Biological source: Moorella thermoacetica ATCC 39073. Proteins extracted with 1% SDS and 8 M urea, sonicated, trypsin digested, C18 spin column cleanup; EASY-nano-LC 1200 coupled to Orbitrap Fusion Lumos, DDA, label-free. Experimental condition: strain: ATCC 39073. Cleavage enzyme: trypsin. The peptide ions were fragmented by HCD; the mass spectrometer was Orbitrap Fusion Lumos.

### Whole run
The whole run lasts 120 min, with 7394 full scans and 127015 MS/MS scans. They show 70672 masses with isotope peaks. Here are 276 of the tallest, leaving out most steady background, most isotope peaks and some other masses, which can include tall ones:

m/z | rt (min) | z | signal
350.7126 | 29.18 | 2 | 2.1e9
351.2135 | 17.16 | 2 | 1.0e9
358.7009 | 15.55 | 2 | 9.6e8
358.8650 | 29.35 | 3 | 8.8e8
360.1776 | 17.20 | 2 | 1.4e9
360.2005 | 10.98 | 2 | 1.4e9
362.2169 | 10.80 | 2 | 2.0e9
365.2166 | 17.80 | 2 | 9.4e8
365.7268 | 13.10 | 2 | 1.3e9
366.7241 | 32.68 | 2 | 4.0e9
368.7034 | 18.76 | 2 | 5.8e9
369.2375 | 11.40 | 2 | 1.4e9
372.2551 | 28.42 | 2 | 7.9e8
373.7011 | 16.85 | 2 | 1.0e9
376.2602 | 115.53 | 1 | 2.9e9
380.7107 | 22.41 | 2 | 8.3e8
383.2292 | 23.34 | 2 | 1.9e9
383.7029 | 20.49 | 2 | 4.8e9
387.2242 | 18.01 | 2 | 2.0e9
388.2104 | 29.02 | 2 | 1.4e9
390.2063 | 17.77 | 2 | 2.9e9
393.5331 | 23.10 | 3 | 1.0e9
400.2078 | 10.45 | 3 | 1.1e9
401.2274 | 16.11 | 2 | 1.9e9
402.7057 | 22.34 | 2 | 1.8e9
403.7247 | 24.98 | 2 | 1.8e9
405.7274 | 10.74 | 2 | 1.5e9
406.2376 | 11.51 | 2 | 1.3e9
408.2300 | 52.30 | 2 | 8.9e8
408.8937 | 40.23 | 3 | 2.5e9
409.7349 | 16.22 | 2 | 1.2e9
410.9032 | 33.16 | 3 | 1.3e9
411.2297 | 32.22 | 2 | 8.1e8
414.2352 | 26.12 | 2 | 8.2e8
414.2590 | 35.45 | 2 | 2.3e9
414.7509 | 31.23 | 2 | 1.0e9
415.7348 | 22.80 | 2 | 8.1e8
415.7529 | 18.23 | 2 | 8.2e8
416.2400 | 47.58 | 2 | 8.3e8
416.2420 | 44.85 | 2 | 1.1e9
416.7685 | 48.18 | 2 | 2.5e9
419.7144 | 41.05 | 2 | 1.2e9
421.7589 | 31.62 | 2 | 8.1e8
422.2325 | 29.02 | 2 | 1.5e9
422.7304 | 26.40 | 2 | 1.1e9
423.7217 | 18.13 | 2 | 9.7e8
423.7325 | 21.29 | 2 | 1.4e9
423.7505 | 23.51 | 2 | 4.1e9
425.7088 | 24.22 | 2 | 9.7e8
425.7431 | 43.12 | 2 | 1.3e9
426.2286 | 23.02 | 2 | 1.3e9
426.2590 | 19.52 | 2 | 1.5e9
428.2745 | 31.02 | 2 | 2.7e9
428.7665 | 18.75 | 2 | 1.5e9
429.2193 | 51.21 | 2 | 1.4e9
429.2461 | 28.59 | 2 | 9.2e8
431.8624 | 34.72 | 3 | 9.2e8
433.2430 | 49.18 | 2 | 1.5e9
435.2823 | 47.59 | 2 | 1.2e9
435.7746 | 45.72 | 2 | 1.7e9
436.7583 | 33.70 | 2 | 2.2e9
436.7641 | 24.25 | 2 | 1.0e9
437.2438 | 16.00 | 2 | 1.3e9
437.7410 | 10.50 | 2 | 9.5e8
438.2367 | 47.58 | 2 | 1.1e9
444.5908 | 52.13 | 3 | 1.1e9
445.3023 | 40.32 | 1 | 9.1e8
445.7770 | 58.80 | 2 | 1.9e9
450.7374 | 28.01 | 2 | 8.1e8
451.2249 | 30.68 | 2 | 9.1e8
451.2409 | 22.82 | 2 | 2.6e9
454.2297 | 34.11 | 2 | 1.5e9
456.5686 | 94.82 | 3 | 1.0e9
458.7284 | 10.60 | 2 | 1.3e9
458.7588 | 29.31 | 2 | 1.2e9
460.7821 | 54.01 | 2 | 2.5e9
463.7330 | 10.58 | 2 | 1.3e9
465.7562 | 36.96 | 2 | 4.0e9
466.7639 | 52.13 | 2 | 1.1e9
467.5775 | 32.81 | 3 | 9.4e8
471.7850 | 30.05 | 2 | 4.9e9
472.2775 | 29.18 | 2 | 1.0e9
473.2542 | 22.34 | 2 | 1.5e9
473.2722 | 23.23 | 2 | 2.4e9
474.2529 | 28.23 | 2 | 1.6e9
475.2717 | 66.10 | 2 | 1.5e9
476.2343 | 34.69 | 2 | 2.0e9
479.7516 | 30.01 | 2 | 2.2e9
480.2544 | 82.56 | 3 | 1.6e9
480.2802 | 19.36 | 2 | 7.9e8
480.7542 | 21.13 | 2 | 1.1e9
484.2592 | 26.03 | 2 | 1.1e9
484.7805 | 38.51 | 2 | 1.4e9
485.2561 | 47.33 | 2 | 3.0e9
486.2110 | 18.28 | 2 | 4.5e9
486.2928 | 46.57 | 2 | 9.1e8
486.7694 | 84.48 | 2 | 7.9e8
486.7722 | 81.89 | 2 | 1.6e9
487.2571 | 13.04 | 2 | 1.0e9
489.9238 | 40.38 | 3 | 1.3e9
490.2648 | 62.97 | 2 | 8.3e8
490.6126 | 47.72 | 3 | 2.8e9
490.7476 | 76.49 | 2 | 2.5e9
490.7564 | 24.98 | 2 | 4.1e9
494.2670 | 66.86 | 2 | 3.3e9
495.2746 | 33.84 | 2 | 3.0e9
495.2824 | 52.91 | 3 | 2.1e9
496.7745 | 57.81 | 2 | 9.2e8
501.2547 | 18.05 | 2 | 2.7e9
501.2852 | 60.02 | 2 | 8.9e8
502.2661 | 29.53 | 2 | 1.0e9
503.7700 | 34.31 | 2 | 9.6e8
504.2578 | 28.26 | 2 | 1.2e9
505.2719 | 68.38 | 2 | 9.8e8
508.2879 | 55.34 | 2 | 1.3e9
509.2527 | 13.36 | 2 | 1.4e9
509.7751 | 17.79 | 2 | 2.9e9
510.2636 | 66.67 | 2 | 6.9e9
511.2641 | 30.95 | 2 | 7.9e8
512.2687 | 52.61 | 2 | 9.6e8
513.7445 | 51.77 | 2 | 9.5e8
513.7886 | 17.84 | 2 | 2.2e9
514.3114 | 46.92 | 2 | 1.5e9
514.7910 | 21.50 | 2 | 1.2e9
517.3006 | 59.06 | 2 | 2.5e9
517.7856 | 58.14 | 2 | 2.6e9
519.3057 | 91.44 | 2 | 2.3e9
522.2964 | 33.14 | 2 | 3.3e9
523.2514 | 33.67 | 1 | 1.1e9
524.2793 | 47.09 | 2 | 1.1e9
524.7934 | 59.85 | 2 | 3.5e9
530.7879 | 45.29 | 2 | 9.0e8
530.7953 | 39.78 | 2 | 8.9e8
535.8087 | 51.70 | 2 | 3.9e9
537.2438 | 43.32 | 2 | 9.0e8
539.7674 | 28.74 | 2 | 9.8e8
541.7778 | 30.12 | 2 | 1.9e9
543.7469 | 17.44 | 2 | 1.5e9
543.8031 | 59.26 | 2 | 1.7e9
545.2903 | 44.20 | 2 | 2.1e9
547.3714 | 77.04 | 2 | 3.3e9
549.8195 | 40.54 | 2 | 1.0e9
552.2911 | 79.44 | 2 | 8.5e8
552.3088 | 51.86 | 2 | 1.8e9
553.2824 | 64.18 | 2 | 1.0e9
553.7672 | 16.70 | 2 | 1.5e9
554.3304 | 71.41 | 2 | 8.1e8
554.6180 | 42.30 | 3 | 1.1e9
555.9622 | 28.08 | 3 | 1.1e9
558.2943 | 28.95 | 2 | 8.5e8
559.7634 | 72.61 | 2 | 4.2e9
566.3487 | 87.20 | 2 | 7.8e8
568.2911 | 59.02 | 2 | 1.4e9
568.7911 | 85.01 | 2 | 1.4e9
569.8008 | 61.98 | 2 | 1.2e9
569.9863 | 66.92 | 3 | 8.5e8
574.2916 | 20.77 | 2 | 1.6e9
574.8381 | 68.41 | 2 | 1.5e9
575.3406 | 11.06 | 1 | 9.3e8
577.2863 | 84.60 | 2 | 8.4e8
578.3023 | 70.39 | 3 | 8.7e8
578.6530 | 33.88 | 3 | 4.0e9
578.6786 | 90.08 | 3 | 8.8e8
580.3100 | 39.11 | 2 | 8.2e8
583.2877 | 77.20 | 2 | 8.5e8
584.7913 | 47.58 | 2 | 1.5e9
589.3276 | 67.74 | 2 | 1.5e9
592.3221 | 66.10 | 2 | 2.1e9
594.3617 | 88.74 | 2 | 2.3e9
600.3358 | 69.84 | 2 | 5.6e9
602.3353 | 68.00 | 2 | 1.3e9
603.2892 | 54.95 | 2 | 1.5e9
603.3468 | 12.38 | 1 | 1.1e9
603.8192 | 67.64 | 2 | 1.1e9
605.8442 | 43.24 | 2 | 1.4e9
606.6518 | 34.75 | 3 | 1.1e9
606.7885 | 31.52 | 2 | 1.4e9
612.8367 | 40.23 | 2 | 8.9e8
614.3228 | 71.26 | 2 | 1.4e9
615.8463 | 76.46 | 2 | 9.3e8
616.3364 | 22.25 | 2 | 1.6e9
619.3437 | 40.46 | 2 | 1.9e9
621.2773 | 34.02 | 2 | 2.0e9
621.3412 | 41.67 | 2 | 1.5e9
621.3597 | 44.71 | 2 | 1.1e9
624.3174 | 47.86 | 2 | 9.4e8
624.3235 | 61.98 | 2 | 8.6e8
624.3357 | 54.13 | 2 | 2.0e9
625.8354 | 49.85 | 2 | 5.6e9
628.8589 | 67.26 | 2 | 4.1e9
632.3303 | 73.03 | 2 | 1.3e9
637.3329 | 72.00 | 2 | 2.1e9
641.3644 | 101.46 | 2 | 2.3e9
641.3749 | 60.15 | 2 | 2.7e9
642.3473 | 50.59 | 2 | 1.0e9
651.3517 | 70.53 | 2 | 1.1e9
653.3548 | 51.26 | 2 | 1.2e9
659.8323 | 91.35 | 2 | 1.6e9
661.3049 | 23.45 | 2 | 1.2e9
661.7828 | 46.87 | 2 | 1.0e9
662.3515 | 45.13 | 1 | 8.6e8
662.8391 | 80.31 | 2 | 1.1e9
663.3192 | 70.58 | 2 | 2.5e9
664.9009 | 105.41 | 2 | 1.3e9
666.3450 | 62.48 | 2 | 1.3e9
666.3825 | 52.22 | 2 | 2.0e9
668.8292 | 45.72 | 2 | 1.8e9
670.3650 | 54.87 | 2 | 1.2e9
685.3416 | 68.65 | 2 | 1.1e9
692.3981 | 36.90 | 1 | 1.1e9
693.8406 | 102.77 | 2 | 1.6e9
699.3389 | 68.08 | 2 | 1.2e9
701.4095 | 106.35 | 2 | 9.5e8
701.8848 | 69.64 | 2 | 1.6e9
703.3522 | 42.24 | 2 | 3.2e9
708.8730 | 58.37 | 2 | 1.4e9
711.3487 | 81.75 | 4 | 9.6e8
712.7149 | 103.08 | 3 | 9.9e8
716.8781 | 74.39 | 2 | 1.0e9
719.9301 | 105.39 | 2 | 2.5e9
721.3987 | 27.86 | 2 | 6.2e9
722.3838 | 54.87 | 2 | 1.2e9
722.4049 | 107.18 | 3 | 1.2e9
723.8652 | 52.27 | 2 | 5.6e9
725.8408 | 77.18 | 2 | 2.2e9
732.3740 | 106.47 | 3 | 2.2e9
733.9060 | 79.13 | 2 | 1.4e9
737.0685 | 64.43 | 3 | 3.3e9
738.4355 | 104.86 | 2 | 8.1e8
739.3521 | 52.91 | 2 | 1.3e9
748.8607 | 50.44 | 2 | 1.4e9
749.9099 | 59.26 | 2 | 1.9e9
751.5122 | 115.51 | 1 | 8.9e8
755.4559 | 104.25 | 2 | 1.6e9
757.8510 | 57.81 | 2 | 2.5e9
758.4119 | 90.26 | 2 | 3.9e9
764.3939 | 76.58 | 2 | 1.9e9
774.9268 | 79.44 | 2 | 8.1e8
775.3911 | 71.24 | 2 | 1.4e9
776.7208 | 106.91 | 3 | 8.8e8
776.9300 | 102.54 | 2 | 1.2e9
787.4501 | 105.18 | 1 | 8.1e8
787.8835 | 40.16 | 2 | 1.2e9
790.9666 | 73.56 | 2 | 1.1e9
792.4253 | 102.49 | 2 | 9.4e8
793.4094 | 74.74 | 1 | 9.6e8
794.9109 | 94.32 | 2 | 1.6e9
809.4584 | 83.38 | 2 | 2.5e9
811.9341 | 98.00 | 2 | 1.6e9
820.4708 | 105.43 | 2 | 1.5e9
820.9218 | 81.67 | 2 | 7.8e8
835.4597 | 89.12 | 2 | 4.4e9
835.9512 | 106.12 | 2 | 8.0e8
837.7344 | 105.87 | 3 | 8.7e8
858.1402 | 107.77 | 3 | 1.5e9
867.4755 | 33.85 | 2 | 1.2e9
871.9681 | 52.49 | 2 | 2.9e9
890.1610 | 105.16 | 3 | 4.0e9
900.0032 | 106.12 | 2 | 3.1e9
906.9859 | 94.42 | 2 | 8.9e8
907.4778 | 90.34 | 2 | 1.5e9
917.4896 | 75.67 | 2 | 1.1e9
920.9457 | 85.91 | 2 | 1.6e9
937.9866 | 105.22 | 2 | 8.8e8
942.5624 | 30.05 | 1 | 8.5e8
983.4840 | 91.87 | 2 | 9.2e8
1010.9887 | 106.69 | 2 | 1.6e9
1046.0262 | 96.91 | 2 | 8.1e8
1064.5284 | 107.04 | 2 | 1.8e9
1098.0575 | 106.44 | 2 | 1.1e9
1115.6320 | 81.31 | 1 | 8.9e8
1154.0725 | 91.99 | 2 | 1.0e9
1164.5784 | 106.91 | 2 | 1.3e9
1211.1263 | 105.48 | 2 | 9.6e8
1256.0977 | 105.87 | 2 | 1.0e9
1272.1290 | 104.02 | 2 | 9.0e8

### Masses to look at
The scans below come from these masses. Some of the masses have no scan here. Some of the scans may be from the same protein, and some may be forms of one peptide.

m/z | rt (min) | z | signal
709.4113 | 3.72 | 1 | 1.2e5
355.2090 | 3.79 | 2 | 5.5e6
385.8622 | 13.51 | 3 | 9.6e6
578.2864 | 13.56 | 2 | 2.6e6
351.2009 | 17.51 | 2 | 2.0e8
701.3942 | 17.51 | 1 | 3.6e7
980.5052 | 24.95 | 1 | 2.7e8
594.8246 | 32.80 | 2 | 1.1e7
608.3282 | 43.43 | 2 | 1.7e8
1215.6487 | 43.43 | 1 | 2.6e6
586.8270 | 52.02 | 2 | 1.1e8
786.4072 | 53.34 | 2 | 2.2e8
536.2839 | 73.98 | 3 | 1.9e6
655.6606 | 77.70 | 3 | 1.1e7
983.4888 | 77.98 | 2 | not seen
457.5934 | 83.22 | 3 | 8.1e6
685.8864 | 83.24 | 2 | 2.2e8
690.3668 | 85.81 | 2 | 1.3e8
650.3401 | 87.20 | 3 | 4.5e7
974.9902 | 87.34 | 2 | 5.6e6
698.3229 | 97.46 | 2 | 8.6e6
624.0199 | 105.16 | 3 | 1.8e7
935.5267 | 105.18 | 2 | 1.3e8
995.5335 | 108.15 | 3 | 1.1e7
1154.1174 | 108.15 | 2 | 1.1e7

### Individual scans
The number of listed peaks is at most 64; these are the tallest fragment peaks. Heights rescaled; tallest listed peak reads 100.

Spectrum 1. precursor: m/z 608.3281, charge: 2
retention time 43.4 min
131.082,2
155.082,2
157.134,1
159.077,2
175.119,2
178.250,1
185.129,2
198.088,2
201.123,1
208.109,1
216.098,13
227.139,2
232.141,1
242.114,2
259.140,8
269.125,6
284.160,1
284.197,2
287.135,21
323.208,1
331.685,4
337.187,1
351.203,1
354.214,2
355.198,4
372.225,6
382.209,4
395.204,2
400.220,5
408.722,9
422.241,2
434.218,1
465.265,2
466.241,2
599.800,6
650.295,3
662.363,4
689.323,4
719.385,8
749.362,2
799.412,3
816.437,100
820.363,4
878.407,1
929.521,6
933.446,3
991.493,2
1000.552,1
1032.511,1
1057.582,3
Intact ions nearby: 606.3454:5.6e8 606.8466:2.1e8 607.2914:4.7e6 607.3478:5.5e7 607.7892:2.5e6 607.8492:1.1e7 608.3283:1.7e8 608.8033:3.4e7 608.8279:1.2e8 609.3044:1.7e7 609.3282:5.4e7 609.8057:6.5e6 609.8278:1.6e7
Peak identities: 175.119 = y1 +R; 232.141 = y2 +G; 395.204 = y3 +Y; 466.241 = y4 +A; 662.363 = y6 +PV; 331.685 = y6++; 719.385 = y7 +G; 816.437 = y8 +P; 408.722 = y8++; 929.521 = y9 +L; 465.265 = y9++; 1000.552 = y10 +A; 1057.582 = y11 +G; 159.077 = b2 +SA; 216.098 = b3 +G; 287.135 = b4 +A; 400.220 = b5 +L; 799.412 = y8-NH3; 198.088 = b3-H2O; 269.125 = b4-H2O; 382.209 = b5-H2O; 131.082 = a2; 259.140 = a4; 372.225 = a5; 155.082 = internal PG; 351.203 = internal PGPV; 422.241 = internal PGPVA
Hits:
1) SAGALPGPVAYGR, 0.99
Probably mixed in: IAVLMGGPSSER (2+), giving 185.129 = b2; 284.197 = b3; 689.323 = y7; 820.363 = y8; 933.446 = y9; 1032.511 = y10

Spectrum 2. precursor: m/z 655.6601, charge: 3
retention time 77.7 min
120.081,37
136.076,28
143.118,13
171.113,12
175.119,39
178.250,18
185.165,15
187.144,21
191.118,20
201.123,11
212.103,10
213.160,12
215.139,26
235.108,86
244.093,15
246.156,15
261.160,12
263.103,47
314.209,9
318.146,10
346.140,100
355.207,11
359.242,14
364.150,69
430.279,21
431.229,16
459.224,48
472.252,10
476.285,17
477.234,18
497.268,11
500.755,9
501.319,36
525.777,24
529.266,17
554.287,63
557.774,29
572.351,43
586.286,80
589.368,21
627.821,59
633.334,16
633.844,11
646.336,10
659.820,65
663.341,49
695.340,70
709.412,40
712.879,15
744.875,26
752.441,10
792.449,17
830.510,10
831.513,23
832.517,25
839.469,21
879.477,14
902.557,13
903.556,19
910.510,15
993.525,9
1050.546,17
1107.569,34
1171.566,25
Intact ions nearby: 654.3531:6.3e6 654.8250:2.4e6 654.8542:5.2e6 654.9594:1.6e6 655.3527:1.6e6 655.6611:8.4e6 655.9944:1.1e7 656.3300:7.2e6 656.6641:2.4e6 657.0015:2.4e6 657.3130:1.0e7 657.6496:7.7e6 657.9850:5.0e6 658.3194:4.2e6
Peak identities: 175.119 = y1 +R; 246.156 = y2 +A; 359.242 = y3 +L; 430.279 = y4 +A; 501.319 = y5 +A; 572.351 = y6 +A; 709.412 = y7 +H; 355.207 = y7++; 500.755 = y10++ +GSM[Oxidation]; 529.266 = y11++ +G; 557.774 = y12++ +G; 1171.566 = y13 +G; 586.286 = y13++; 659.820 = y14++ +F; 695.340 = y15++ +A; 744.875 = y16++ +V; 263.103 = b2 +DF; 364.150 = b3 +T; 477.234 = b4 +L; 792.449 = y8-CH4SO; 879.477 = y9-CH4SO; 993.525 = y11-CH4SO; 497.268 = y11-CH4SO++; 1050.546 = y12-CH4SO; 525.777 = y12-CH4SO++; 1107.569 = y13-CH4SO; 554.287 = y13-CH4SO++; 627.821 = y14-CH4SO++; 663.341 = y15-CH4SO++; 712.879 = y16-CH4SO++; 346.140 = b3-H2O; 459.224 = b4-H2O; 235.108 = a2; 143.118 = internal VA-CO; 171.113 = internal VA; 185.165 = internal LV-CO; 187.144 = internal TL-CO; 213.160 = internal LV; 215.139 = internal TL; 314.209 = internal TLV; 120.081 = F immonium
Hits:
1) DFTLVAFGGGGSM[Oxidation]HAAALAR, 0.99

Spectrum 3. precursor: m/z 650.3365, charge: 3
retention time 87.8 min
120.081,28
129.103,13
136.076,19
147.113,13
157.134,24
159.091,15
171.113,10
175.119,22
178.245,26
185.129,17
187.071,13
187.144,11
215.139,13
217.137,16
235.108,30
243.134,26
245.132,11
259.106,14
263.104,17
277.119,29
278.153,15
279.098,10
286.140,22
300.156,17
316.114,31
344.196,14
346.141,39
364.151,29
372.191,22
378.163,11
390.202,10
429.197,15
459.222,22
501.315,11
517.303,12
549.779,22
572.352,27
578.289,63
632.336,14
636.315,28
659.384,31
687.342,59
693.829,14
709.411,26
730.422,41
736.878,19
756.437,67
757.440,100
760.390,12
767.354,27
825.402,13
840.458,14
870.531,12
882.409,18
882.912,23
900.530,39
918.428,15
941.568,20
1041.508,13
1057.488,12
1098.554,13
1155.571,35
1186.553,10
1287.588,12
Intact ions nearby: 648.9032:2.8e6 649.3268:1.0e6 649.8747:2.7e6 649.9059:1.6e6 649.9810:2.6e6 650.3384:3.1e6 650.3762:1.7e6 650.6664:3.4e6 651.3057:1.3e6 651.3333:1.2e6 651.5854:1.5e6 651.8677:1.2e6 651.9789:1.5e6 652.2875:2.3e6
Relative to scan 2, the neutral mass is about 15.97 Da lighter. Shared peaks include scan 2's b2, b3, y1, y5, y6 and y7. Moved by the same mass, divided by the ion's charge: scan 2's y12++ to 549.779, y13 to 1155.571, y13++ to 578.289, y15++ to 687.342, y16++ to 736.878.
Peak identities: 175.119 = y1 +R; 501.315 = y5; 572.352 = y6 +A; 709.411 = y7 +H; 840.458 = y8 +M; 1098.554 = y12; 549.779 = y12++; 1155.571 = y13 +G; 578.289 = y13++; 687.342 = y15++ +AF; 736.878 = y16++ +V; 263.104 = b2 +DF; 364.151 = b3 +T; 346.141 = b3-H2O; 459.222 = b4-H2O; 235.108 = a2; 259.106 = internal GGGS; 120.081 = F immonium
Hits:
1) DFTLVAFGGGGSMHAAALAR, 0.90

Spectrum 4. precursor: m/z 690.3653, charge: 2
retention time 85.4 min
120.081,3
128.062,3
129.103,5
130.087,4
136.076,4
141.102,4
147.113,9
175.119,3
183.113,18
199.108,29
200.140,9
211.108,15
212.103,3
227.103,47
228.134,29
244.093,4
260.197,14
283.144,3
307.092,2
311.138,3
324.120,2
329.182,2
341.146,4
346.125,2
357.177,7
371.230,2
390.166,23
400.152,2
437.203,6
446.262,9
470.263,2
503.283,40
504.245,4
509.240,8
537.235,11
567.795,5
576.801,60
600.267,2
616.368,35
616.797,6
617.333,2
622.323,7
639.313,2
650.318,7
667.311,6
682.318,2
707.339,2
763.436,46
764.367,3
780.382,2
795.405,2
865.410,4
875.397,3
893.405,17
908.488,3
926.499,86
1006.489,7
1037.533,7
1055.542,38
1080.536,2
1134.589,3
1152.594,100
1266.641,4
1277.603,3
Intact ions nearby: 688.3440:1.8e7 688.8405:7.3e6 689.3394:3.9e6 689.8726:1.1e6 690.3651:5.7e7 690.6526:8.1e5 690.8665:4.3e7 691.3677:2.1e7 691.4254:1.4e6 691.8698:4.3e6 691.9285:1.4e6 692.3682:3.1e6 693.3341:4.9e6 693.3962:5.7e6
Peak identities: 147.113 = y1 +K; 260.197 = y2 +I; 446.262 = y4 +GE; 503.283 = y5 +G; 616.368 = y6 +L; 763.436 = y7 +F; 926.499 = y8 +Y; 1055.542 = y9 +E; 1152.594 = y10 +P; 576.801 = y10++; 1266.641 = y11 +N; 228.134 = b2 +IN; 764.367 = b6; 129.103 = y1-H2O; 130.087 = y1-NH3; 371.230 = y3-H2O; 908.488 = y8-H2O; 1037.533 = y9-H2O; 1134.589 = y10-H2O; 567.795 = y10-H2O++; 211.108 = b2-NH3; 437.203 = b4-NH3; 600.267 = b5-NH3; 200.140 = a2; 199.108 = internal PE-CO; 212.103 = internal NP; 227.103 = internal PE; 244.093 = internal GGE; 283.144 = internal YF-CO; 311.138 = internal YF; 341.146 = internal NPE; 357.177 = internal LGGE; 390.166 = internal PEY; 537.235 = internal PEYF; 650.318 = internal PEYFL; 707.339 = internal PEYFLG; 120.081 = F immonium; 136.076 = Y immonium
Hits:
1) INPEYFLGGEIK, 0.99

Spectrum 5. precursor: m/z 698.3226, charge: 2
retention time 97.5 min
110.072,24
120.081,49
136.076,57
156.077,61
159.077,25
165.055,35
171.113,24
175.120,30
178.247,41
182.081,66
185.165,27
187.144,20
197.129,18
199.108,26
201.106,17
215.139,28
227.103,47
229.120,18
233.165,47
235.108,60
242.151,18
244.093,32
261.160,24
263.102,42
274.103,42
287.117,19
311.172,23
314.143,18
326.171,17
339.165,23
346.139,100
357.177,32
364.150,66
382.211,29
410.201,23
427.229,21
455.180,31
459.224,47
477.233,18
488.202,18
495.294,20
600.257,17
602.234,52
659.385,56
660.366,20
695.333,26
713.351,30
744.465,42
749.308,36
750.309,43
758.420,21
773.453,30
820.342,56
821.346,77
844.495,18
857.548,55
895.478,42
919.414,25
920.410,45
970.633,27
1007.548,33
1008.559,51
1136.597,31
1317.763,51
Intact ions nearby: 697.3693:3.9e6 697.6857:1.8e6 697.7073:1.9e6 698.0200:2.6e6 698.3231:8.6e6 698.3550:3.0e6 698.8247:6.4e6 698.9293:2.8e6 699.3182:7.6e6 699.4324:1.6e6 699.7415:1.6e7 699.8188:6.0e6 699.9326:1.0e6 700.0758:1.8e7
Against scan 2, the neutral mass is about 569.33 Da lighter. Shared peaks include scan 2's b2, b3 and b4. Moved by the same mass: that scan's y13 to 602.234 (y7 here).
Peak identities: 156.077 = y1 +H; 287.117 = y2 +M; 488.202 = y5 +GGS; 602.234 = y7 +GG; 749.308 = y8 +F; 820.342 = y9 +A; 919.414 = y10 +V; 263.102 = b2 +DF; 364.150 = b3 +T; 477.233 = b4 +L; 346.139 = b3-H2O; 459.224 = b4-H2O; 235.108 = a2; 110.072 = H immonium; 120.081 = F immonium
Hits:
1) DFTLVAFGGGGSMH, 0.99

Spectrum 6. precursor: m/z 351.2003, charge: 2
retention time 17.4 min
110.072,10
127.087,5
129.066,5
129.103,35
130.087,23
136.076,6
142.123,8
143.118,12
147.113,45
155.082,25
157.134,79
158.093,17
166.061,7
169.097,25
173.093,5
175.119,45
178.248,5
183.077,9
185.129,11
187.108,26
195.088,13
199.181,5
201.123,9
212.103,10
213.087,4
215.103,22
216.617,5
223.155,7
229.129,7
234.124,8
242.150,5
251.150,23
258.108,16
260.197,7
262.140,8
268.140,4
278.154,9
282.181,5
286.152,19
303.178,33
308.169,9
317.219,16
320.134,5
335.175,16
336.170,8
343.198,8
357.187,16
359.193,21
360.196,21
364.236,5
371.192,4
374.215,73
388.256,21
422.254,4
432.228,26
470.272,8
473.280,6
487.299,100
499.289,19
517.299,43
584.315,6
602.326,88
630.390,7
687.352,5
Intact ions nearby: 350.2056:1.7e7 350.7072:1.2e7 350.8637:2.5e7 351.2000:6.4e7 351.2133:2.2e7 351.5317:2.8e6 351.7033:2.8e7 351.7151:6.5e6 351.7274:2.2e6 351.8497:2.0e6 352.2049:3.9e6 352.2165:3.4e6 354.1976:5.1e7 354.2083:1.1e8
Peak identities: 175.119 = y1 +R; 303.178 = y3 +GA; 374.215 = y4 +A; 487.299 = y5 +L; 602.326 = y6 +D; 215.103 = b2 +VD; 158.093 = y1-NH3; 229.129 = y2-NH3; 286.152 = y3-NH3; 357.187 = y4-NH3; 470.272 = y5-NH3; 584.315 = y6-H2O; 187.108 = a2; 242.150 = internal LAG
Hits:
1) VDLAGAR, 0.99

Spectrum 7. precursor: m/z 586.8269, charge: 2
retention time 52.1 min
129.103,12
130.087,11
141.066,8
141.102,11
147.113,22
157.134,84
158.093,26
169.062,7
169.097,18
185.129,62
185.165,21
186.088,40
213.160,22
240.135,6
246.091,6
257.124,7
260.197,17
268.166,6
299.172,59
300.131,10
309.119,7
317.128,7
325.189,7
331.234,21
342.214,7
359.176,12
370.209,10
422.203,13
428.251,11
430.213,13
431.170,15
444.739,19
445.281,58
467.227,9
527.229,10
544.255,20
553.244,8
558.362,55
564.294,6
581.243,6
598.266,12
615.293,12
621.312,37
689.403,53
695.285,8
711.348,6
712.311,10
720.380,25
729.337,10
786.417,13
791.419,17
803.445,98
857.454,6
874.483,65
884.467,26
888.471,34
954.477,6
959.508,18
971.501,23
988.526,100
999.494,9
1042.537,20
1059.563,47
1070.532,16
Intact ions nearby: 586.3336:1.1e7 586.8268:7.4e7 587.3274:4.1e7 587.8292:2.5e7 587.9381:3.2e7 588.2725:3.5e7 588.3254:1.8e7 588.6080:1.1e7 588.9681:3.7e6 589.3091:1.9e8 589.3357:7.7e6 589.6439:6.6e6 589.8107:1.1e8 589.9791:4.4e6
Peak identities: 147.113 = y1 +K; 260.197 = y2 +L; 331.234 = y3 +A; 445.281 = y4 +N; 558.362 = y5 +I; 689.403 = y6 +M; 803.445 = y7 +N; 874.483 = y8 +A; 988.526 = y9 +N; 1059.563 = y10 +A; 185.129 = b2 +LA; 299.172 = b3 +N; 370.209 = b4 +A; 615.293 = b6 +NM; 129.103 = y1-H2O; 130.087 = y1-NH3; 428.251 = y4-NH3; 786.417 = y7-NH3; 857.454 = y8-NH3; 971.501 = y9-NH3; 1042.537 = y10-NH3; 467.227 = b5-NH3; 598.266 = b6-NH3; 711.348 = b7-NH3; 157.134 = a2; 342.214 = a4; 158.093 = internal AN-CO; 186.088 = internal AN; 246.091 = internal NM; 257.124 = internal ANA; 300.131 = internal NAN; 317.128 = internal ANM; 359.176 = internal NMI; 430.213 = internal ANMI; 431.170 = internal NANM
Hits:
1) LANANMINALK, 0.99

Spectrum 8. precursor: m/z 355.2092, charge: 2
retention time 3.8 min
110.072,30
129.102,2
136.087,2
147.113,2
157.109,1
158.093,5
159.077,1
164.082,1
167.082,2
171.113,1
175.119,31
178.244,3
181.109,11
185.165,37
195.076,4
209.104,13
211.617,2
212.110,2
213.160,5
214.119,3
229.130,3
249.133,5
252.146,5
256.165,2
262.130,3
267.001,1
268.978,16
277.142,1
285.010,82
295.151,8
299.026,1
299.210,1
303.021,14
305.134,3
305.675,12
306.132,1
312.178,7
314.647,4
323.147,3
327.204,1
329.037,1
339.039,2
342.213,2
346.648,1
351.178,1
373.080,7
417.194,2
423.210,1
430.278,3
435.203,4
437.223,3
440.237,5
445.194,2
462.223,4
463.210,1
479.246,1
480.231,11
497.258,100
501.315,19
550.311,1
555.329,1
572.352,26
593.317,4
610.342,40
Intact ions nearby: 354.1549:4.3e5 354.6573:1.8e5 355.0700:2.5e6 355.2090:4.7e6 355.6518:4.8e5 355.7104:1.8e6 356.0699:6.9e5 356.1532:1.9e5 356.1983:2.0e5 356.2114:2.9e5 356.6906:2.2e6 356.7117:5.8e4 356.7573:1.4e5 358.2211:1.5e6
Compared with scan 3, the neutral mass is about 1239.58 Da lighter. The peaks in common include scan 3's y1, y5 and y6.
Peak identities: 175.119 = y1 +R; 430.278 = y4 +ALA; 501.315 = y5 +A; 572.352 = y6 +A; 209.104 = b2 +HA; 351.178 = b4 +AA; 157.109 = y1-H2O; 158.093 = y1-NH3; 229.130 = y2-NH3; 342.213 = y3-NH3; 555.329 = y6-NH3; 262.130 = b3-H2O; 181.109 = a2; 252.146 = a3; 214.119 = internal AAA; 256.165 = internal AAL; 327.204 = internal AAAL; 110.072 = H immonium
Hits:
1) HAAALAR, 0.98

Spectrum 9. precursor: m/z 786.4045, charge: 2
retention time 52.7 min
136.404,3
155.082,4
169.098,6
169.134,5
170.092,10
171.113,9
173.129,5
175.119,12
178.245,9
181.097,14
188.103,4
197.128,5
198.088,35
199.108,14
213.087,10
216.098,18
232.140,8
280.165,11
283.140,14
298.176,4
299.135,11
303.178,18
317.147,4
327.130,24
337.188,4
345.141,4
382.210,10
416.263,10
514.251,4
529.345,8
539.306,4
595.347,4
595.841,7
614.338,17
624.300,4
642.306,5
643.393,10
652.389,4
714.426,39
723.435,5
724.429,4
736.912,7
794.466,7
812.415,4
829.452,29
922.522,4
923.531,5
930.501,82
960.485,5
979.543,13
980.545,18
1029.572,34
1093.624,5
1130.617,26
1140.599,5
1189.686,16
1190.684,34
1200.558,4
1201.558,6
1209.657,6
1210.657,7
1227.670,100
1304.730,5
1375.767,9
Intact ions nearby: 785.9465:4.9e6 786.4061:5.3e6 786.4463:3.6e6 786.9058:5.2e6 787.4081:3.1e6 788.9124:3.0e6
Peak identities: 175.119 = y1 +R; 232.140 = y2 +G; 303.178 = y3 +A; 416.263 = y4 +I; 529.345 = y5 +L; 643.393 = y6 +N; 714.426 = y7 +A; 829.452 = y8 +D; 930.501 = y9 +T; 1029.572 = y10 +V; 1130.617 = y11 +T; 1227.670 = y12 +P; 614.338 = y12++; 216.098 = b3 +GGT; 345.141 = b4 +E; 642.306 = b7 +PTV; 1209.657 = y12-H2O; 198.088 = b3-H2O; 327.130 = b4-H2O; 624.300 = b7-H2O; 188.103 = a3; 317.147 = a4; 171.113 = internal PT-CO; 181.097 = internal PT-H2O; 199.108 = internal PT; 280.165 = internal PTV-H2O; 298.176 = internal PTV; 514.251 = internal PTVTD; 1210.657 = y12-H2O isotope
Hits:
1) GGTEPTVTDANLIAGR, 0.99

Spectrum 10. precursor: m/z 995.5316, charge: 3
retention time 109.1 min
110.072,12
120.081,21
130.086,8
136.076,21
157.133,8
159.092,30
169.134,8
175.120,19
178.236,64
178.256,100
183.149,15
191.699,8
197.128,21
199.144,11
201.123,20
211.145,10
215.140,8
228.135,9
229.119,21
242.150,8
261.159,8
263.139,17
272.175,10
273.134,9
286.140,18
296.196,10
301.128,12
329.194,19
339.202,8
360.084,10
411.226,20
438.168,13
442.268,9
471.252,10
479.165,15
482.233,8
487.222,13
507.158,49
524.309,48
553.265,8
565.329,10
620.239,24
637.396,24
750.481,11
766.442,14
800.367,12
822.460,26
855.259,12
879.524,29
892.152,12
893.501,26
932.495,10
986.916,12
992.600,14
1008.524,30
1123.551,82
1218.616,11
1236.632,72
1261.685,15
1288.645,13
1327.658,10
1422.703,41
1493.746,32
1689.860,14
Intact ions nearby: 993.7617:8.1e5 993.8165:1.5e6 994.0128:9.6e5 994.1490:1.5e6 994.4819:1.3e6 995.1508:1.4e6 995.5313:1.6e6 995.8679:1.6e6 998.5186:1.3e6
Peak identities: 175.120 = y1 +R; 272.175 = y2 +P; 329.194 = y3 +G; 565.329 = y5 +HV; 822.460 = y8 +GSL; 893.501 = y9 +A; 1008.524 = y10 +D; 1123.551 = y11 +D; 1236.632 = y12 +I; 1422.703 = y13 +W; 1493.746 = y14 +A; 1288.645 = y26++; 211.145 = b2 +IP; 524.309 = b5 +VVD; 637.396 = b6 +I; 750.481 = b7 +I; 879.524 = b8 +E; 992.600 = b9 +I; 553.265 = y11-H2O++; 1218.616 = y12-H2O; 183.149 = a2; 169.134 = internal PV-CO; 197.128 = internal PV; 199.144 = internal VV; 201.123 = internal SI; 229.119 = internal DI; 242.150 = internal IGA; 296.196 = internal PVV; 411.226 = internal PVVD; 110.072 = H immonium; 159.092 = W immonium
Hits:
1) IPVVDIIEIGAGGGSIAWIDDAGSLHVGPR, 0.99

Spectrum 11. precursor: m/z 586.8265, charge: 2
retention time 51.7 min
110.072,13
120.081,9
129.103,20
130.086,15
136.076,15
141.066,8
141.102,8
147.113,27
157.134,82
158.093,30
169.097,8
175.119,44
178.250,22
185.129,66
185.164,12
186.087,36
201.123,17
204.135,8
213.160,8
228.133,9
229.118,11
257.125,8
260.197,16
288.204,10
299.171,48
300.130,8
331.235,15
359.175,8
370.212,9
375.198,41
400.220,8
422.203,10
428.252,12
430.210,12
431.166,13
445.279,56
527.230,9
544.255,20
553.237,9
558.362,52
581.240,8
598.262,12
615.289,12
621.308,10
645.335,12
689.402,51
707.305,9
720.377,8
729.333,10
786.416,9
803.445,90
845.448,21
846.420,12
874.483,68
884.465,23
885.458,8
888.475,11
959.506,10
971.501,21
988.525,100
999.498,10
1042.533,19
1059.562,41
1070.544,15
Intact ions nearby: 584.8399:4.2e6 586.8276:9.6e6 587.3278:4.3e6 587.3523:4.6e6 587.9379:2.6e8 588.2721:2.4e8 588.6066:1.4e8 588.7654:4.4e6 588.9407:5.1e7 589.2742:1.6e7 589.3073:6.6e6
The same precursor as scan 7 and at about the same time. Recurring here: that scan's y3, y4, y5, y6, y7, y8, y9 and y10.
Peak identities: 147.113 = y1 +K; 260.197 = y2 +L; 331.235 = y3 +A; 445.279 = y4 +N; 558.362 = y5 +I; 689.402 = y6 +M; 803.445 = y7 +N; 874.483 = y8 +A; 988.525 = y9 +N; 1059.562 = y10 +A; 185.129 = b2 +LA; 299.171 = b3 +N; 370.212 = b4 +A; 615.289 = b6 +NM; 129.103 = y1-H2O; 130.086 = y1-NH3; 428.252 = y4-NH3; 786.416 = y7-NH3; 971.501 = y9-NH3; 1042.533 = y10-NH3; 598.262 = b6-NH3; 157.134 = a2; 158.093 = internal AN-CO; 186.087 = internal AN; 228.133 = internal IN; 257.125 = internal ANA; 300.130 = internal NAN; 359.175 = internal NMI; 430.210 = internal ANMI
Hits:
1) LANANMINALK, 0.99

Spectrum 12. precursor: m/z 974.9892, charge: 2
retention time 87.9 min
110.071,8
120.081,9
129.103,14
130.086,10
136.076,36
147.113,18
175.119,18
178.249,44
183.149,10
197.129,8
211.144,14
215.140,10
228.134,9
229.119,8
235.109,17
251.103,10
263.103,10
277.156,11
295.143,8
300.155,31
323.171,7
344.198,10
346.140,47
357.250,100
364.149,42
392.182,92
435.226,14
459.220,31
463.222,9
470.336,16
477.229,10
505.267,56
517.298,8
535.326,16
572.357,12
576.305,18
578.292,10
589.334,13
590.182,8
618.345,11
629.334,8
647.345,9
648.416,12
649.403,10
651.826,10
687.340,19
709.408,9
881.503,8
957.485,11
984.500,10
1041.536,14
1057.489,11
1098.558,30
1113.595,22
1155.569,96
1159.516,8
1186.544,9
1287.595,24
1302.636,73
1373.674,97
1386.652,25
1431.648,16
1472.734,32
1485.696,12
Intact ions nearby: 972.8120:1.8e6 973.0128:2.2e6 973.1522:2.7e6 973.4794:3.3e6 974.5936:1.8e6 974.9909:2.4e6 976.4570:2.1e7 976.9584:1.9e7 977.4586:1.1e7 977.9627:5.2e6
Same neutral mass as scan 3, in a different charge state and at about the same time. Shared peaks include that scan's b3, y1, y6, y7, y12, y13, y13++ and y15++.
Peak identities: 175.119 = y1 +R; 572.357 = y6; 709.408 = y7 +H; 984.500 = y10 +GSM; 1041.536 = y11 +G; 1098.558 = y12 +G; 1155.569 = y13 +G; 578.292 = y13++; 1302.636 = y14 +F; 651.826 = y14++; 1373.674 = y15 +A; 687.340 = y15++; 1472.734 = y16 +V; 263.103 = b2 +DF; 364.149 = b3 +T; 477.229 = b4 +L; 576.305 = b5 +V; 647.345 = b6 +A; 346.140 = b3-H2O; 459.220 = b4-H2O; 629.334 = b6-H2O; 235.109 = a2; 197.129 = internal TL-H2O; 215.140 = internal TL; 110.071 = H immonium; 120.081 = F immonium
Hits:
1) DFTLVAFGGGGSMHAAALAR, 0.99

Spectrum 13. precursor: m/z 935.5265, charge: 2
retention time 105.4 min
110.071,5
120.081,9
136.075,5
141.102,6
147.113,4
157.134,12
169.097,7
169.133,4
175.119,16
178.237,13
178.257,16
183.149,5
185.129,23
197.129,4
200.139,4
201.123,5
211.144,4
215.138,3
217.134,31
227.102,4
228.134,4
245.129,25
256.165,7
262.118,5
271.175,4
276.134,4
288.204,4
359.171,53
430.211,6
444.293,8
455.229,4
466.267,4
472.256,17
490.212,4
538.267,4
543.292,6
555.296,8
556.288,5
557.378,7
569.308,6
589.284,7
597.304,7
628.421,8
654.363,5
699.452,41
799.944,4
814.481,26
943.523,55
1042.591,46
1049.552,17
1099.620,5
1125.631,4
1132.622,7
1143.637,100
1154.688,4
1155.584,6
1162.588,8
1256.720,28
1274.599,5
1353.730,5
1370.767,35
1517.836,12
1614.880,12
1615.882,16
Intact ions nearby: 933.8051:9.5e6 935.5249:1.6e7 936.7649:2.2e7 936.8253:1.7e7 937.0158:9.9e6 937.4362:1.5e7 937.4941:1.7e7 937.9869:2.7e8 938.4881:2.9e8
Peak identities: 175.119 = y1 +R; 288.204 = y2 +I; 444.293 = y4 +GV; 557.378 = y5 +L; 628.421 = y6 +A; 699.452 = y7 +A; 814.481 = y8 +D; 943.523 = y9 +E; 1042.591 = y10 +V; 1143.637 = y11 +T; 1256.720 = y12 +L; 1370.767 = y13 +N; 1517.836 = y14 +F; 1614.880 = y15 +P; 185.129 = b2 +IA; 256.165 = b3 +A; 271.175 = y2-NH3; 1125.631 = y11-H2O; 1353.730 = y13-NH3; 597.304 = b6-NH3; 157.134 = a2; 141.102 = internal AP-CO; 169.097 = internal AP; 197.129 = internal LT-H2O; 200.139 = internal NL-CO; 201.123 = internal TV; 215.138 = internal LT; 217.134 = internal PF-CO; 228.134 = internal NL; 245.129 = internal PF; 262.118 = internal FN; 359.171 = internal PFN; 430.211 = internal APFN; 472.256 = internal PFNL; 120.081 = F immonium; 1615.882 = y15 isotope
Hits:
1) IAAPFNLTVEDAALGVIR, 0.99

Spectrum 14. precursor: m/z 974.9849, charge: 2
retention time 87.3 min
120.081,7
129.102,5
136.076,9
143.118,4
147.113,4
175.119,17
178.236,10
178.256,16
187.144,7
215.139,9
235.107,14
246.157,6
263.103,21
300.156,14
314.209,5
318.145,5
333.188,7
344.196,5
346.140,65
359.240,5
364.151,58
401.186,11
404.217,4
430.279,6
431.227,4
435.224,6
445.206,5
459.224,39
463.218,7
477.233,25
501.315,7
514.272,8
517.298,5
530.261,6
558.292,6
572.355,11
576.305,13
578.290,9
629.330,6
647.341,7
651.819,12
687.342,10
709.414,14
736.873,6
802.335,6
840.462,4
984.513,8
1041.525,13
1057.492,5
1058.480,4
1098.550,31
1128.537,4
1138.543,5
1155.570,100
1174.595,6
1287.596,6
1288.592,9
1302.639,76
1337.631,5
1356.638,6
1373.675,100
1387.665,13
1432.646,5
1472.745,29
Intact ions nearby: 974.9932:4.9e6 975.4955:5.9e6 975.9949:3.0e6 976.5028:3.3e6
The same precursor as scan 12. Recurring here: scan 12's y12, y13, y13++, y14, y14++, y15, y15++ and y16.
Peak identities: 175.119 = y1 +R; 246.157 = y2 +A; 359.240 = y3 +L; 430.279 = y4 +A; 501.315 = y5 +A; 572.355 = y6 +A; 709.414 = y7 +H; 984.513 = y10 +GSM; 1041.525 = y11 +G; 1098.550 = y12 +G; 1155.570 = y13 +G; 578.290 = y13++; 1302.639 = y14 +F; 651.819 = y14++; 1373.675 = y15 +A; 687.342 = y15++; 1472.745 = y16 +V; 736.873 = y16++; 263.103 = b2 +DF; 364.151 = b3 +T; 477.233 = b4 +L; 576.305 = b5 +V; 647.341 = b6 +A; 1138.543 = y13-NH3; 1356.638 = y15-NH3; 346.140 = b3-H2O; 459.224 = b4-H2O; 558.292 = b5-H2O; 629.330 = b6-H2O; 235.107 = a2; 187.144 = internal TL-CO; 215.139 = internal TL; 314.209 = internal TLV; 120.081 = F immonium
Hits:
1) DFTLVAFGGGGSMHAAALAR, 0.99

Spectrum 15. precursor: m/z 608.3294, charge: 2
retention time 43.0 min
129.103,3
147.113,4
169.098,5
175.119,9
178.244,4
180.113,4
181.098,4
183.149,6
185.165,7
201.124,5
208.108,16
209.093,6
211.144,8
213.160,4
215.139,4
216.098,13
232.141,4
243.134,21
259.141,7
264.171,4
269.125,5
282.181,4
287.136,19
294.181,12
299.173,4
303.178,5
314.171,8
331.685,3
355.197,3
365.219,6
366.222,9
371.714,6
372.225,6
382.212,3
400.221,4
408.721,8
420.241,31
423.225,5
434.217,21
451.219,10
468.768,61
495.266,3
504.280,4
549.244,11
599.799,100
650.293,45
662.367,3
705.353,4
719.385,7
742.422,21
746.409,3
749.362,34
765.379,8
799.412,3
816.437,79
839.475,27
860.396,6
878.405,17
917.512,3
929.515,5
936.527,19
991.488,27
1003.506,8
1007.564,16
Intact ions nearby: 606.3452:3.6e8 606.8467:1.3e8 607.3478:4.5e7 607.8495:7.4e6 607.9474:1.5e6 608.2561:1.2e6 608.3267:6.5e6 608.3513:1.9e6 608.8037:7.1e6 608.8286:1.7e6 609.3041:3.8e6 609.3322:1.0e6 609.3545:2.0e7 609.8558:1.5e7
The same precursor as scan 1 and at about the same time. The peaks in common include that scan's y1, y2, y6, y6++, y7, y8, y8++ and y9.
Peak identities: 175.119 = y1 +R; 232.141 = y2 +G; 662.367 = y6; 331.685 = y6++; 719.385 = y7 +G; 816.437 = y8 +P; 408.721 = y8++; 929.515 = y9 +L; 216.098 = b3 +SAG; 287.136 = b4 +A; 400.221 = b5 +L; 799.412 = y8-NH3; 269.125 = b4-H2O; 382.212 = b5-H2O; 259.141 = a4; 372.225 = a5; 282.181 = internal ALP; 365.219 = internal LPGP
Hits:
1) SAGALPGPVAYGR, 0.98
Probably mixed in: QPLEVTDMAGR (2+), giving 303.178 = y3; 434.217 = y4; 549.244 = y5; 650.293 = y6; 749.362 = y7; 878.405 = y8; 991.488 = y9

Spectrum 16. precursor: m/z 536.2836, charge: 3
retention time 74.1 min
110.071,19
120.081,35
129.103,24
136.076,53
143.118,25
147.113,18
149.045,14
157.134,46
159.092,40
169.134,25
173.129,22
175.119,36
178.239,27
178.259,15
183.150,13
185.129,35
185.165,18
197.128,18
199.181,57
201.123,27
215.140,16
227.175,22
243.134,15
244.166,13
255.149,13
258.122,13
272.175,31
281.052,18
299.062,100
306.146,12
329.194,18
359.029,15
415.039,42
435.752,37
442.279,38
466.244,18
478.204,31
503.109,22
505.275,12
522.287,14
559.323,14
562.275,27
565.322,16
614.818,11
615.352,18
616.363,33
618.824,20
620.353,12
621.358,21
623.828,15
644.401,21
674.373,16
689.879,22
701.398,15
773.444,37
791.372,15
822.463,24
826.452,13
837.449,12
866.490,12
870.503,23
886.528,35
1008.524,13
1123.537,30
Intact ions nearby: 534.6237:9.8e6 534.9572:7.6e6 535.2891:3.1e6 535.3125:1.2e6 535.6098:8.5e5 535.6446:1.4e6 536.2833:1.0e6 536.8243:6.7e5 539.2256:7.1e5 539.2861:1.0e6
Against scan 10, this peptide measures about 1377.74 Da lighter. Shared peaks include scan 10's y1, y2, y3, y5, y8, y10 and y11.
Peak identities: 175.119 = y1 +R; 272.175 = y2 +P; 329.194 = y3 +G; 565.322 = y5 +HV; 822.463 = y8 +GSL; 1008.524 = y10 +DA; 1123.537 = y11 +D; 562.275 = y11++; 618.824 = y12++ +I; 185.129 = b2 +IA; 255.149 = y2-NH3; 157.134 = a2; 110.071 = H immonium; 159.092 = W immonium
Hits:
1) IAWIDDAGSLHVGPR, 0.99

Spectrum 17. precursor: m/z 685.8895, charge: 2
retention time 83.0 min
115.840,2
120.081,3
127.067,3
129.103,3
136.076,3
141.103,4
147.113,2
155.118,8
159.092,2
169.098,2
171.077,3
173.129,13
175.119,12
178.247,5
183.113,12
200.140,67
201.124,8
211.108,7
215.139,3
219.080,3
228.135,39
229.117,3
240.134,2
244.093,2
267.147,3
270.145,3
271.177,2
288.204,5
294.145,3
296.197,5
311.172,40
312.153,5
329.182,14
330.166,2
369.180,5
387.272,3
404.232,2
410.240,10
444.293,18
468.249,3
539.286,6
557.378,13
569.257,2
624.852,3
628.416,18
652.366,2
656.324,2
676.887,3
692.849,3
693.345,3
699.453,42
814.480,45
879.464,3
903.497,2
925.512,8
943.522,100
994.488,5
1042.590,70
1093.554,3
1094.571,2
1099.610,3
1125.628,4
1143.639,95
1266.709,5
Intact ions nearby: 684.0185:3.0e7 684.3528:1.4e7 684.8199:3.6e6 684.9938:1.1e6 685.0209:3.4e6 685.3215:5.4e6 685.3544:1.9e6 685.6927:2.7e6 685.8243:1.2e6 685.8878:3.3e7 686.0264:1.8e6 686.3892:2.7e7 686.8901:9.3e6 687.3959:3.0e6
Compared with scan 13, the neutral mass is about 499.27 Da lighter. The peaks in common include scan 13's y4, y5, y6, y7, y8, y9, y10 and y11.
Peak identities: 175.119 = y1 +R; 288.204 = y2 +I; 387.272 = y3 +V; 444.293 = y4 +G; 557.378 = y5 +L; 628.416 = y6 +A; 699.453 = y7 +A; 814.480 = y8 +D; 943.522 = y9 +E; 1042.590 = y10 +V; 1143.639 = y11 +T; 228.135 = b2 +NL; 329.182 = b3 +T; 271.177 = y2-NH3; 925.512 = y9-H2O; 1125.628 = y11-H2O; 211.108 = b2-NH3; 311.172 = b3-H2O; 312.153 = b3-NH3; 410.240 = b4-H2O; 539.286 = b5-H2O; 200.140 = a2; 676.887 = parent-H2O++; 173.129 = internal TV-CO; 183.113 = internal TV-H2O; 201.124 = internal TV; 215.139 = internal LT; 229.117 = internal VE; 330.166 = internal TVE
Hits:
1) NLTVEDAALGVIR, 0.99

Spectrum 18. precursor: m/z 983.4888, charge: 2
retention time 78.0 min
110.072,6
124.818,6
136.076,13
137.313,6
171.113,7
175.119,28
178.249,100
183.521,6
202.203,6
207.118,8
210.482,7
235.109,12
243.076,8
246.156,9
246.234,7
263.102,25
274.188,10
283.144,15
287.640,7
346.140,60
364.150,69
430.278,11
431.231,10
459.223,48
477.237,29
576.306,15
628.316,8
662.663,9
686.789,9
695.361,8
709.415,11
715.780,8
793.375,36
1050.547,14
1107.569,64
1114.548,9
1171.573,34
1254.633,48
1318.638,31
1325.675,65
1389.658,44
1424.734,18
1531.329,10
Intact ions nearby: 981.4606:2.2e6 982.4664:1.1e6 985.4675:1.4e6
Peak identities: 175.119 = y1 +R; 246.156 = y2 +A; 430.278 = y4 +AL; 709.415 = y7 +HAA; 1114.548 = y12; 1171.573 = y13 +G; 1318.638 = y14 +F; 1389.658 = y15 +A; 263.102 = b2 +DF; 364.150 = b3 +T; 477.237 = b4 +L; 576.306 = b5 +V; 1050.547 = y12-CH4SO; 1107.569 = y13-CH4SO; 1254.633 = y14-CH4SO; 1325.675 = y15-CH4SO; 346.140 = b3-H2O; 459.223 = b4-H2O; 235.109 = a2; 171.113 = internal VA; 110.072 = H immonium
Hits:
1) DFTLVAFGGGGSM[Oxidation]HAAALAR as its M+1 isotope, 0.99

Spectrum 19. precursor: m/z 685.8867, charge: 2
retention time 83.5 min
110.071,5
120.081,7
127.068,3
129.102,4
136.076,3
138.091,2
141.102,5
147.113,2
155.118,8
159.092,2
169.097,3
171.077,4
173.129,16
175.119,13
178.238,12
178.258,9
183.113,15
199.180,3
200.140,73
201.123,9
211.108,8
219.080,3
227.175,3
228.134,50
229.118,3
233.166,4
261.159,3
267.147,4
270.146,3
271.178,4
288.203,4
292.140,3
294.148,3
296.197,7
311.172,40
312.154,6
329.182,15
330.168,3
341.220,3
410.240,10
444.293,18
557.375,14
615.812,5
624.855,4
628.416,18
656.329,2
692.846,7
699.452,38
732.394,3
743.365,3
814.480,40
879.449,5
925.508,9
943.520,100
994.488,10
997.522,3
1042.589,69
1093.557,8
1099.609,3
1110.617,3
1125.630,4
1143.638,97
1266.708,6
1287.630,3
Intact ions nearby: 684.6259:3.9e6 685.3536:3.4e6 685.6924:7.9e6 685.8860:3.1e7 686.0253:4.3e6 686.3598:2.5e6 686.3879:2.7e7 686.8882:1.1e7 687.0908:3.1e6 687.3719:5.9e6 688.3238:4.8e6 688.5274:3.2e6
The same precursor as scan 17 and at about the same time. The peaks in common include scan 17's y4, y5, y6, y7, y8, y9, y10 and y11.
Peak identities: 175.119 = y1 +R; 288.203 = y2 +I; 444.293 = y4 +GV; 557.375 = y5 +L; 628.416 = y6 +A; 699.452 = y7 +A; 814.480 = y8 +D; 943.520 = y9 +E; 1042.589 = y10 +V; 1143.638 = y11 +T; 228.134 = b2 +NL; 329.182 = b3 +T; 271.178 = y2-NH3; 925.508 = y9-H2O; 1125.630 = y11-H2O; 211.108 = b2-NH3; 311.172 = b3-H2O; 312.154 = b3-NH3; 410.240 = b4-H2O; 200.140 = a2; 173.129 = internal TV-CO; 183.113 = internal TV-H2O; 201.123 = internal TV; 229.118 = internal VE; 330.168 = internal TVE; 341.220 = internal ALGV
Hits:
1) NLTVEDAALGVIR, 0.99

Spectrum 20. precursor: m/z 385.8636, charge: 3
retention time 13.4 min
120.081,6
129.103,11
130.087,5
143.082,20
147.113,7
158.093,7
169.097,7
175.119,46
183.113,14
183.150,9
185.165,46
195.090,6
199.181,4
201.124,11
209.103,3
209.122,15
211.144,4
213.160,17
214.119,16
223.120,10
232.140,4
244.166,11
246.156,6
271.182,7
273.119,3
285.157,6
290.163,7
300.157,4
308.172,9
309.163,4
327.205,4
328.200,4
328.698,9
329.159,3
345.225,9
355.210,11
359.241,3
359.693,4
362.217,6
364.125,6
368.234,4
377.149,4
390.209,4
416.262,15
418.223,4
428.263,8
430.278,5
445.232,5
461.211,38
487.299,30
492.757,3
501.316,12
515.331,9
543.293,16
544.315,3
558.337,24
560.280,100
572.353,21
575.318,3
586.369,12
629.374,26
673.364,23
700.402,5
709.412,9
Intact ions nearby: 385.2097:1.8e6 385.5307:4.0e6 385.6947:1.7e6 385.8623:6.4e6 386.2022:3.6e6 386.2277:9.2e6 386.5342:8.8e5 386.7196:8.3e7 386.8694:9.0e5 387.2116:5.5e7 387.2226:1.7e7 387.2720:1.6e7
Against scan 8, the neutral mass is about 446.17 Da heavier. Shared peaks include scan 8's y1, y4, y5 and y6.
Peak identities: 175.119 = y1 +R; 246.156 = y2 +A; 359.241 = y3 +L; 430.278 = y4 +A; 501.316 = y5 +A; 572.353 = y6 +A; 709.412 = y7 +H; 355.210 = y7++; 492.757 = y10++ +GSM; 158.093 = y1-NH3
Hits:
1) GGGGSMHAAALAR, 0.99

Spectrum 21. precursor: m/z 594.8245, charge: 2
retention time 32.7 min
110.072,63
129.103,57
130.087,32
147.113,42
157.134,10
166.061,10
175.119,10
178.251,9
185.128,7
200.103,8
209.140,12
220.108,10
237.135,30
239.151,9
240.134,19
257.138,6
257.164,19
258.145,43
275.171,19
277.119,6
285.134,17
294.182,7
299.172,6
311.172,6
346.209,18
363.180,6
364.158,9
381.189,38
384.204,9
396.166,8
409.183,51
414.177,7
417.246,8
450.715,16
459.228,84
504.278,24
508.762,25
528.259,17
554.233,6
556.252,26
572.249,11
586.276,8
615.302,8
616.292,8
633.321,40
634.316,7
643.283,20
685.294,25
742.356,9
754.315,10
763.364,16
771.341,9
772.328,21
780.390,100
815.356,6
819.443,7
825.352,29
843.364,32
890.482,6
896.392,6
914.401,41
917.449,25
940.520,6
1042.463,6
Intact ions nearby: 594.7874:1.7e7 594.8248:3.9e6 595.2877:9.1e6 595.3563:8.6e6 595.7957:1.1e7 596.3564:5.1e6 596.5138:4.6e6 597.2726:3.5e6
Relative to scan 7, the neutral mass is about 16.00 Da heavier. Shared peaks include scan 7's b2, b3 and y1. Shifted by that mass: that scan's y7 to 819.443, y8 to 890.482.
Peak identities: 147.113 = y1 +K; 819.443 = y7; 890.482 = y8 +A; 185.128 = b2 +LA; 299.172 = b3 +N; 129.103 = y1-H2O; 130.087 = y1-NH3; 940.520 = y9-CH4SO; 157.134 = a2
Hits:
1) LANANM[Oxidation]INALK, 0.90

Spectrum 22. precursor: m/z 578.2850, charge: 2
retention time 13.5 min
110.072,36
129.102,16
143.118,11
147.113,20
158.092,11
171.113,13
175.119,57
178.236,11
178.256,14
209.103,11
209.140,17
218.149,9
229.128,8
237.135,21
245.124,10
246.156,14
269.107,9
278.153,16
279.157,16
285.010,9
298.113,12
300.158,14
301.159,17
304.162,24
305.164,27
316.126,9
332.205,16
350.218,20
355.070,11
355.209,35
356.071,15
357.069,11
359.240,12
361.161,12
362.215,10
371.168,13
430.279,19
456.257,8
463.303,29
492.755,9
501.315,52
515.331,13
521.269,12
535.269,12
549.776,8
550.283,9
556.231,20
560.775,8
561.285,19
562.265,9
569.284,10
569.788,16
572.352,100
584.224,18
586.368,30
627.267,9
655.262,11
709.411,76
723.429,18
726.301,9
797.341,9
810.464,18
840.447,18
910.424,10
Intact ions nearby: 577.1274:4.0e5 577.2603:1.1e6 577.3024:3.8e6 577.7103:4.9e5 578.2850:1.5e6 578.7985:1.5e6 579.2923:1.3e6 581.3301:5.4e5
The same neutral mass as scan 20, at another charge and at about the same time. Shared peaks include that scan's y2, y3, y4, y5, y6, y7, y7++ and y10++.
Peak identities: 175.119 = y1 +R; 246.156 = y2 +A; 359.240 = y3 +L; 430.279 = y4 +A; 501.315 = y5 +A; 572.352 = y6 +A; 709.411 = y7 +H; 355.209 = y7++; 840.447 = y8 +M; 492.755 = y10++ +GS; 521.269 = y11++ +G; 549.776 = y12++ +G; 316.126 = b5; 584.224 = b7 +MH; 655.262 = b8 +A; 726.301 = b9 +A; 797.341 = b10 +A; 910.424 = b11 +L; 158.092 = y1-NH3; 229.128 = y2-NH3; 298.113 = b5-H2O; 556.231 = a7; 627.267 = a8; 569.284 = parent-H2O++; 209.103 = internal HA; 269.107 = internal MH; 110.072 = H immonium; 550.283 = y12++ isotope
Hits:
1) GGGGSMHAAALAR, 0.90

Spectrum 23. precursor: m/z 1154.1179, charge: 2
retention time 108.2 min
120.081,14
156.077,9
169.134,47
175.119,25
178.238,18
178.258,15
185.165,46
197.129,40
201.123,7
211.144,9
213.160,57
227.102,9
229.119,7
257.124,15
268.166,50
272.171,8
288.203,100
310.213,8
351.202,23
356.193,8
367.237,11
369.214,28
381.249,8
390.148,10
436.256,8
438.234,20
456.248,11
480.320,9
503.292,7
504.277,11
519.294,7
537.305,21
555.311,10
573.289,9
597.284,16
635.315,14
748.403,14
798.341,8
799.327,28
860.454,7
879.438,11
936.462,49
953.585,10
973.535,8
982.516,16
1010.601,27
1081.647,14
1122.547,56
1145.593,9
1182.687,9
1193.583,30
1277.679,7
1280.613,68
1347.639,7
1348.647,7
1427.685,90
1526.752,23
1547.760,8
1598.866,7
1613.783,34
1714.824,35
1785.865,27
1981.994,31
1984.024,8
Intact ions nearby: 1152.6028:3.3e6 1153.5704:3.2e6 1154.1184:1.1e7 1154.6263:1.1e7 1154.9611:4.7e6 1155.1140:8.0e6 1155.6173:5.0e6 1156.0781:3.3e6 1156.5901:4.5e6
Peak identities: 175.119 = y1 +R; 288.203 = y2 +L; 504.277 = y4 +TD; 635.315 = y5 +M; 748.403 = y6 +L; 879.438 = y7 +M; 936.462 = y8 +G; 1122.547 = y9 +W; 1193.583 = y10 +A; 1280.613 = y11 +S; 1427.685 = y12 +F; 1526.752 = y13 +V; 1613.783 = y14 +S; 1714.824 = y15 +T; 1785.865 = y16 +A; 1981.994 = y18 +PV; 213.160 = b2 +VL; 185.165 = a2; 1145.593 = parent-NH3++; 169.134 = internal PV-CO; 197.129 = internal PV; 201.123 = internal DL-CO; 211.144 = internal IP; 229.119 = internal DL; 268.166 = internal PVA; 310.213 = internal IPV; 369.214 = internal PVAT; 381.249 = internal IPVA; 456.248 = internal PVATS; 555.311 = internal PVATSV; 120.081 = F immonium
Hits:
1) VLIPVATSVFSAWGMLMTDLR, 0.99

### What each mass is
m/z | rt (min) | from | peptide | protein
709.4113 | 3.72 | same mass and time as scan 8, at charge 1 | HAAALAR | 5-oxoprolinase (ATP-hydrolyzing) (Q2RH24)
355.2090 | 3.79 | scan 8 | HAAALAR | 5-oxoprolinase (ATP-hydrolyzing) (Q2RH24)
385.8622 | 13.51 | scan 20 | GGGGSMHAAALAR | 5-oxoprolinase (ATP-hydrolyzing) (Q2RH24)
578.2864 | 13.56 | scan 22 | GGGGSMHAAALAR | 5-oxoprolinase (ATP-hydrolyzing) (Q2RH24)
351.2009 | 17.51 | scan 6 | VDLAGAR | 5-oxoprolinase (ATP-hydrolyzing) (Q2RH24)
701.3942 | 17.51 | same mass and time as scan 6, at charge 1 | VDLAGAR | 5-oxoprolinase (ATP-hydrolyzing) (Q2RH24)
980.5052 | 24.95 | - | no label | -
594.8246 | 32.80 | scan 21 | LANANM[Oxidation]INALK | 5-oxoprolinase (ATP-hydrolyzing) (Q2RH24)
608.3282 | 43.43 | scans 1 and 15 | SAGALPGPVAYGR | 5-oxoprolinase (ATP-hydrolyzing) (Q2RH24)
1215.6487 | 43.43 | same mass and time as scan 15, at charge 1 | SAGALPGPVAYGR | 5-oxoprolinase (ATP-hydrolyzing) (Q2RH24)
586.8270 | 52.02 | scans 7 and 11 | LANANMINALK | 5-oxoprolinase (ATP-hydrolyzing) (Q2RH24)
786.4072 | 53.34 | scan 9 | GGTEPTVTDANLIAGR | 5-oxoprolinase (ATP-hydrolyzing) (Q2RH24)
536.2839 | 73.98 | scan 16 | IAWIDDAGSLHVGPR | 5-oxoprolinase (ATP-hydrolyzing) (Q2RH24)
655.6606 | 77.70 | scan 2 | DFTLVAFGGGGSM[Oxidation]HAAALAR | 5-oxoprolinase (ATP-hydrolyzing) (Q2RH24)
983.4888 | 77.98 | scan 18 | DFTLVAFGGGGSM[Oxidation]HAAALAR as its M+1 isotope | 5-oxoprolinase (ATP-hydrolyzing) (Q2RH24)
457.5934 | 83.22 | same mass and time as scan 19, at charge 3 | NLTVEDAALGVIR | 5-oxoprolinase (ATP-hydrolyzing) (Q2RH24)
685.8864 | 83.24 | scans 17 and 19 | NLTVEDAALGVIR | 5-oxoprolinase (ATP-hydrolyzing) (Q2RH24)
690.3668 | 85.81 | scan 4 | INPEYFLGGEIK | 5-oxoprolinase (ATP-hydrolyzing) (Q2RH24)
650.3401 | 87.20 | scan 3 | DFTLVAFGGGGSMHAAALAR | 5-oxoprolinase (ATP-hydrolyzing) (Q2RH24)
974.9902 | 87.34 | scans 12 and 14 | DFTLVAFGGGGSMHAAALAR | 5-oxoprolinase (ATP-hydrolyzing) (Q2RH24)
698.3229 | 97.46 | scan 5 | DFTLVAFGGGGSMH | 5-oxoprolinase (ATP-hydrolyzing) (Q2RH24)
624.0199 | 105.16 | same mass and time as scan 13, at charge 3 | IAAPFNLTVEDAALGVIR | 5-oxoprolinase (ATP-hydrolyzing) (Q2RH24)
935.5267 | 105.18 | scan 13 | IAAPFNLTVEDAALGVIR | 5-oxoprolinase (ATP-hydrolyzing) (Q2RH24)
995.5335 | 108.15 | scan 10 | IPVVDIIEIGAGGGSIAWIDDAGSLHVGPR | 5-oxoprolinase (ATP-hydrolyzing) (Q2RH24)
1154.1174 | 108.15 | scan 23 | VLIPVATSVFSAWGMLMTDLR | 5-oxoprolinase (ATP-hydrolyzing) (Q2RH24)

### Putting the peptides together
- Scans 1, 2, 3, 4, 5, 6, 7, 8, 9, 10, 11, 12, 13, 14, 15, 16, 17, 18, 19, 20, 21, 22 and 23: 14 peptides of 5-oxoprolinase (ATP-hydrolyzing) (Moth_1967, Q2RH24). These scans cover residues 318-395, 401-429, 441-460 and 467-487 of its 683 residues.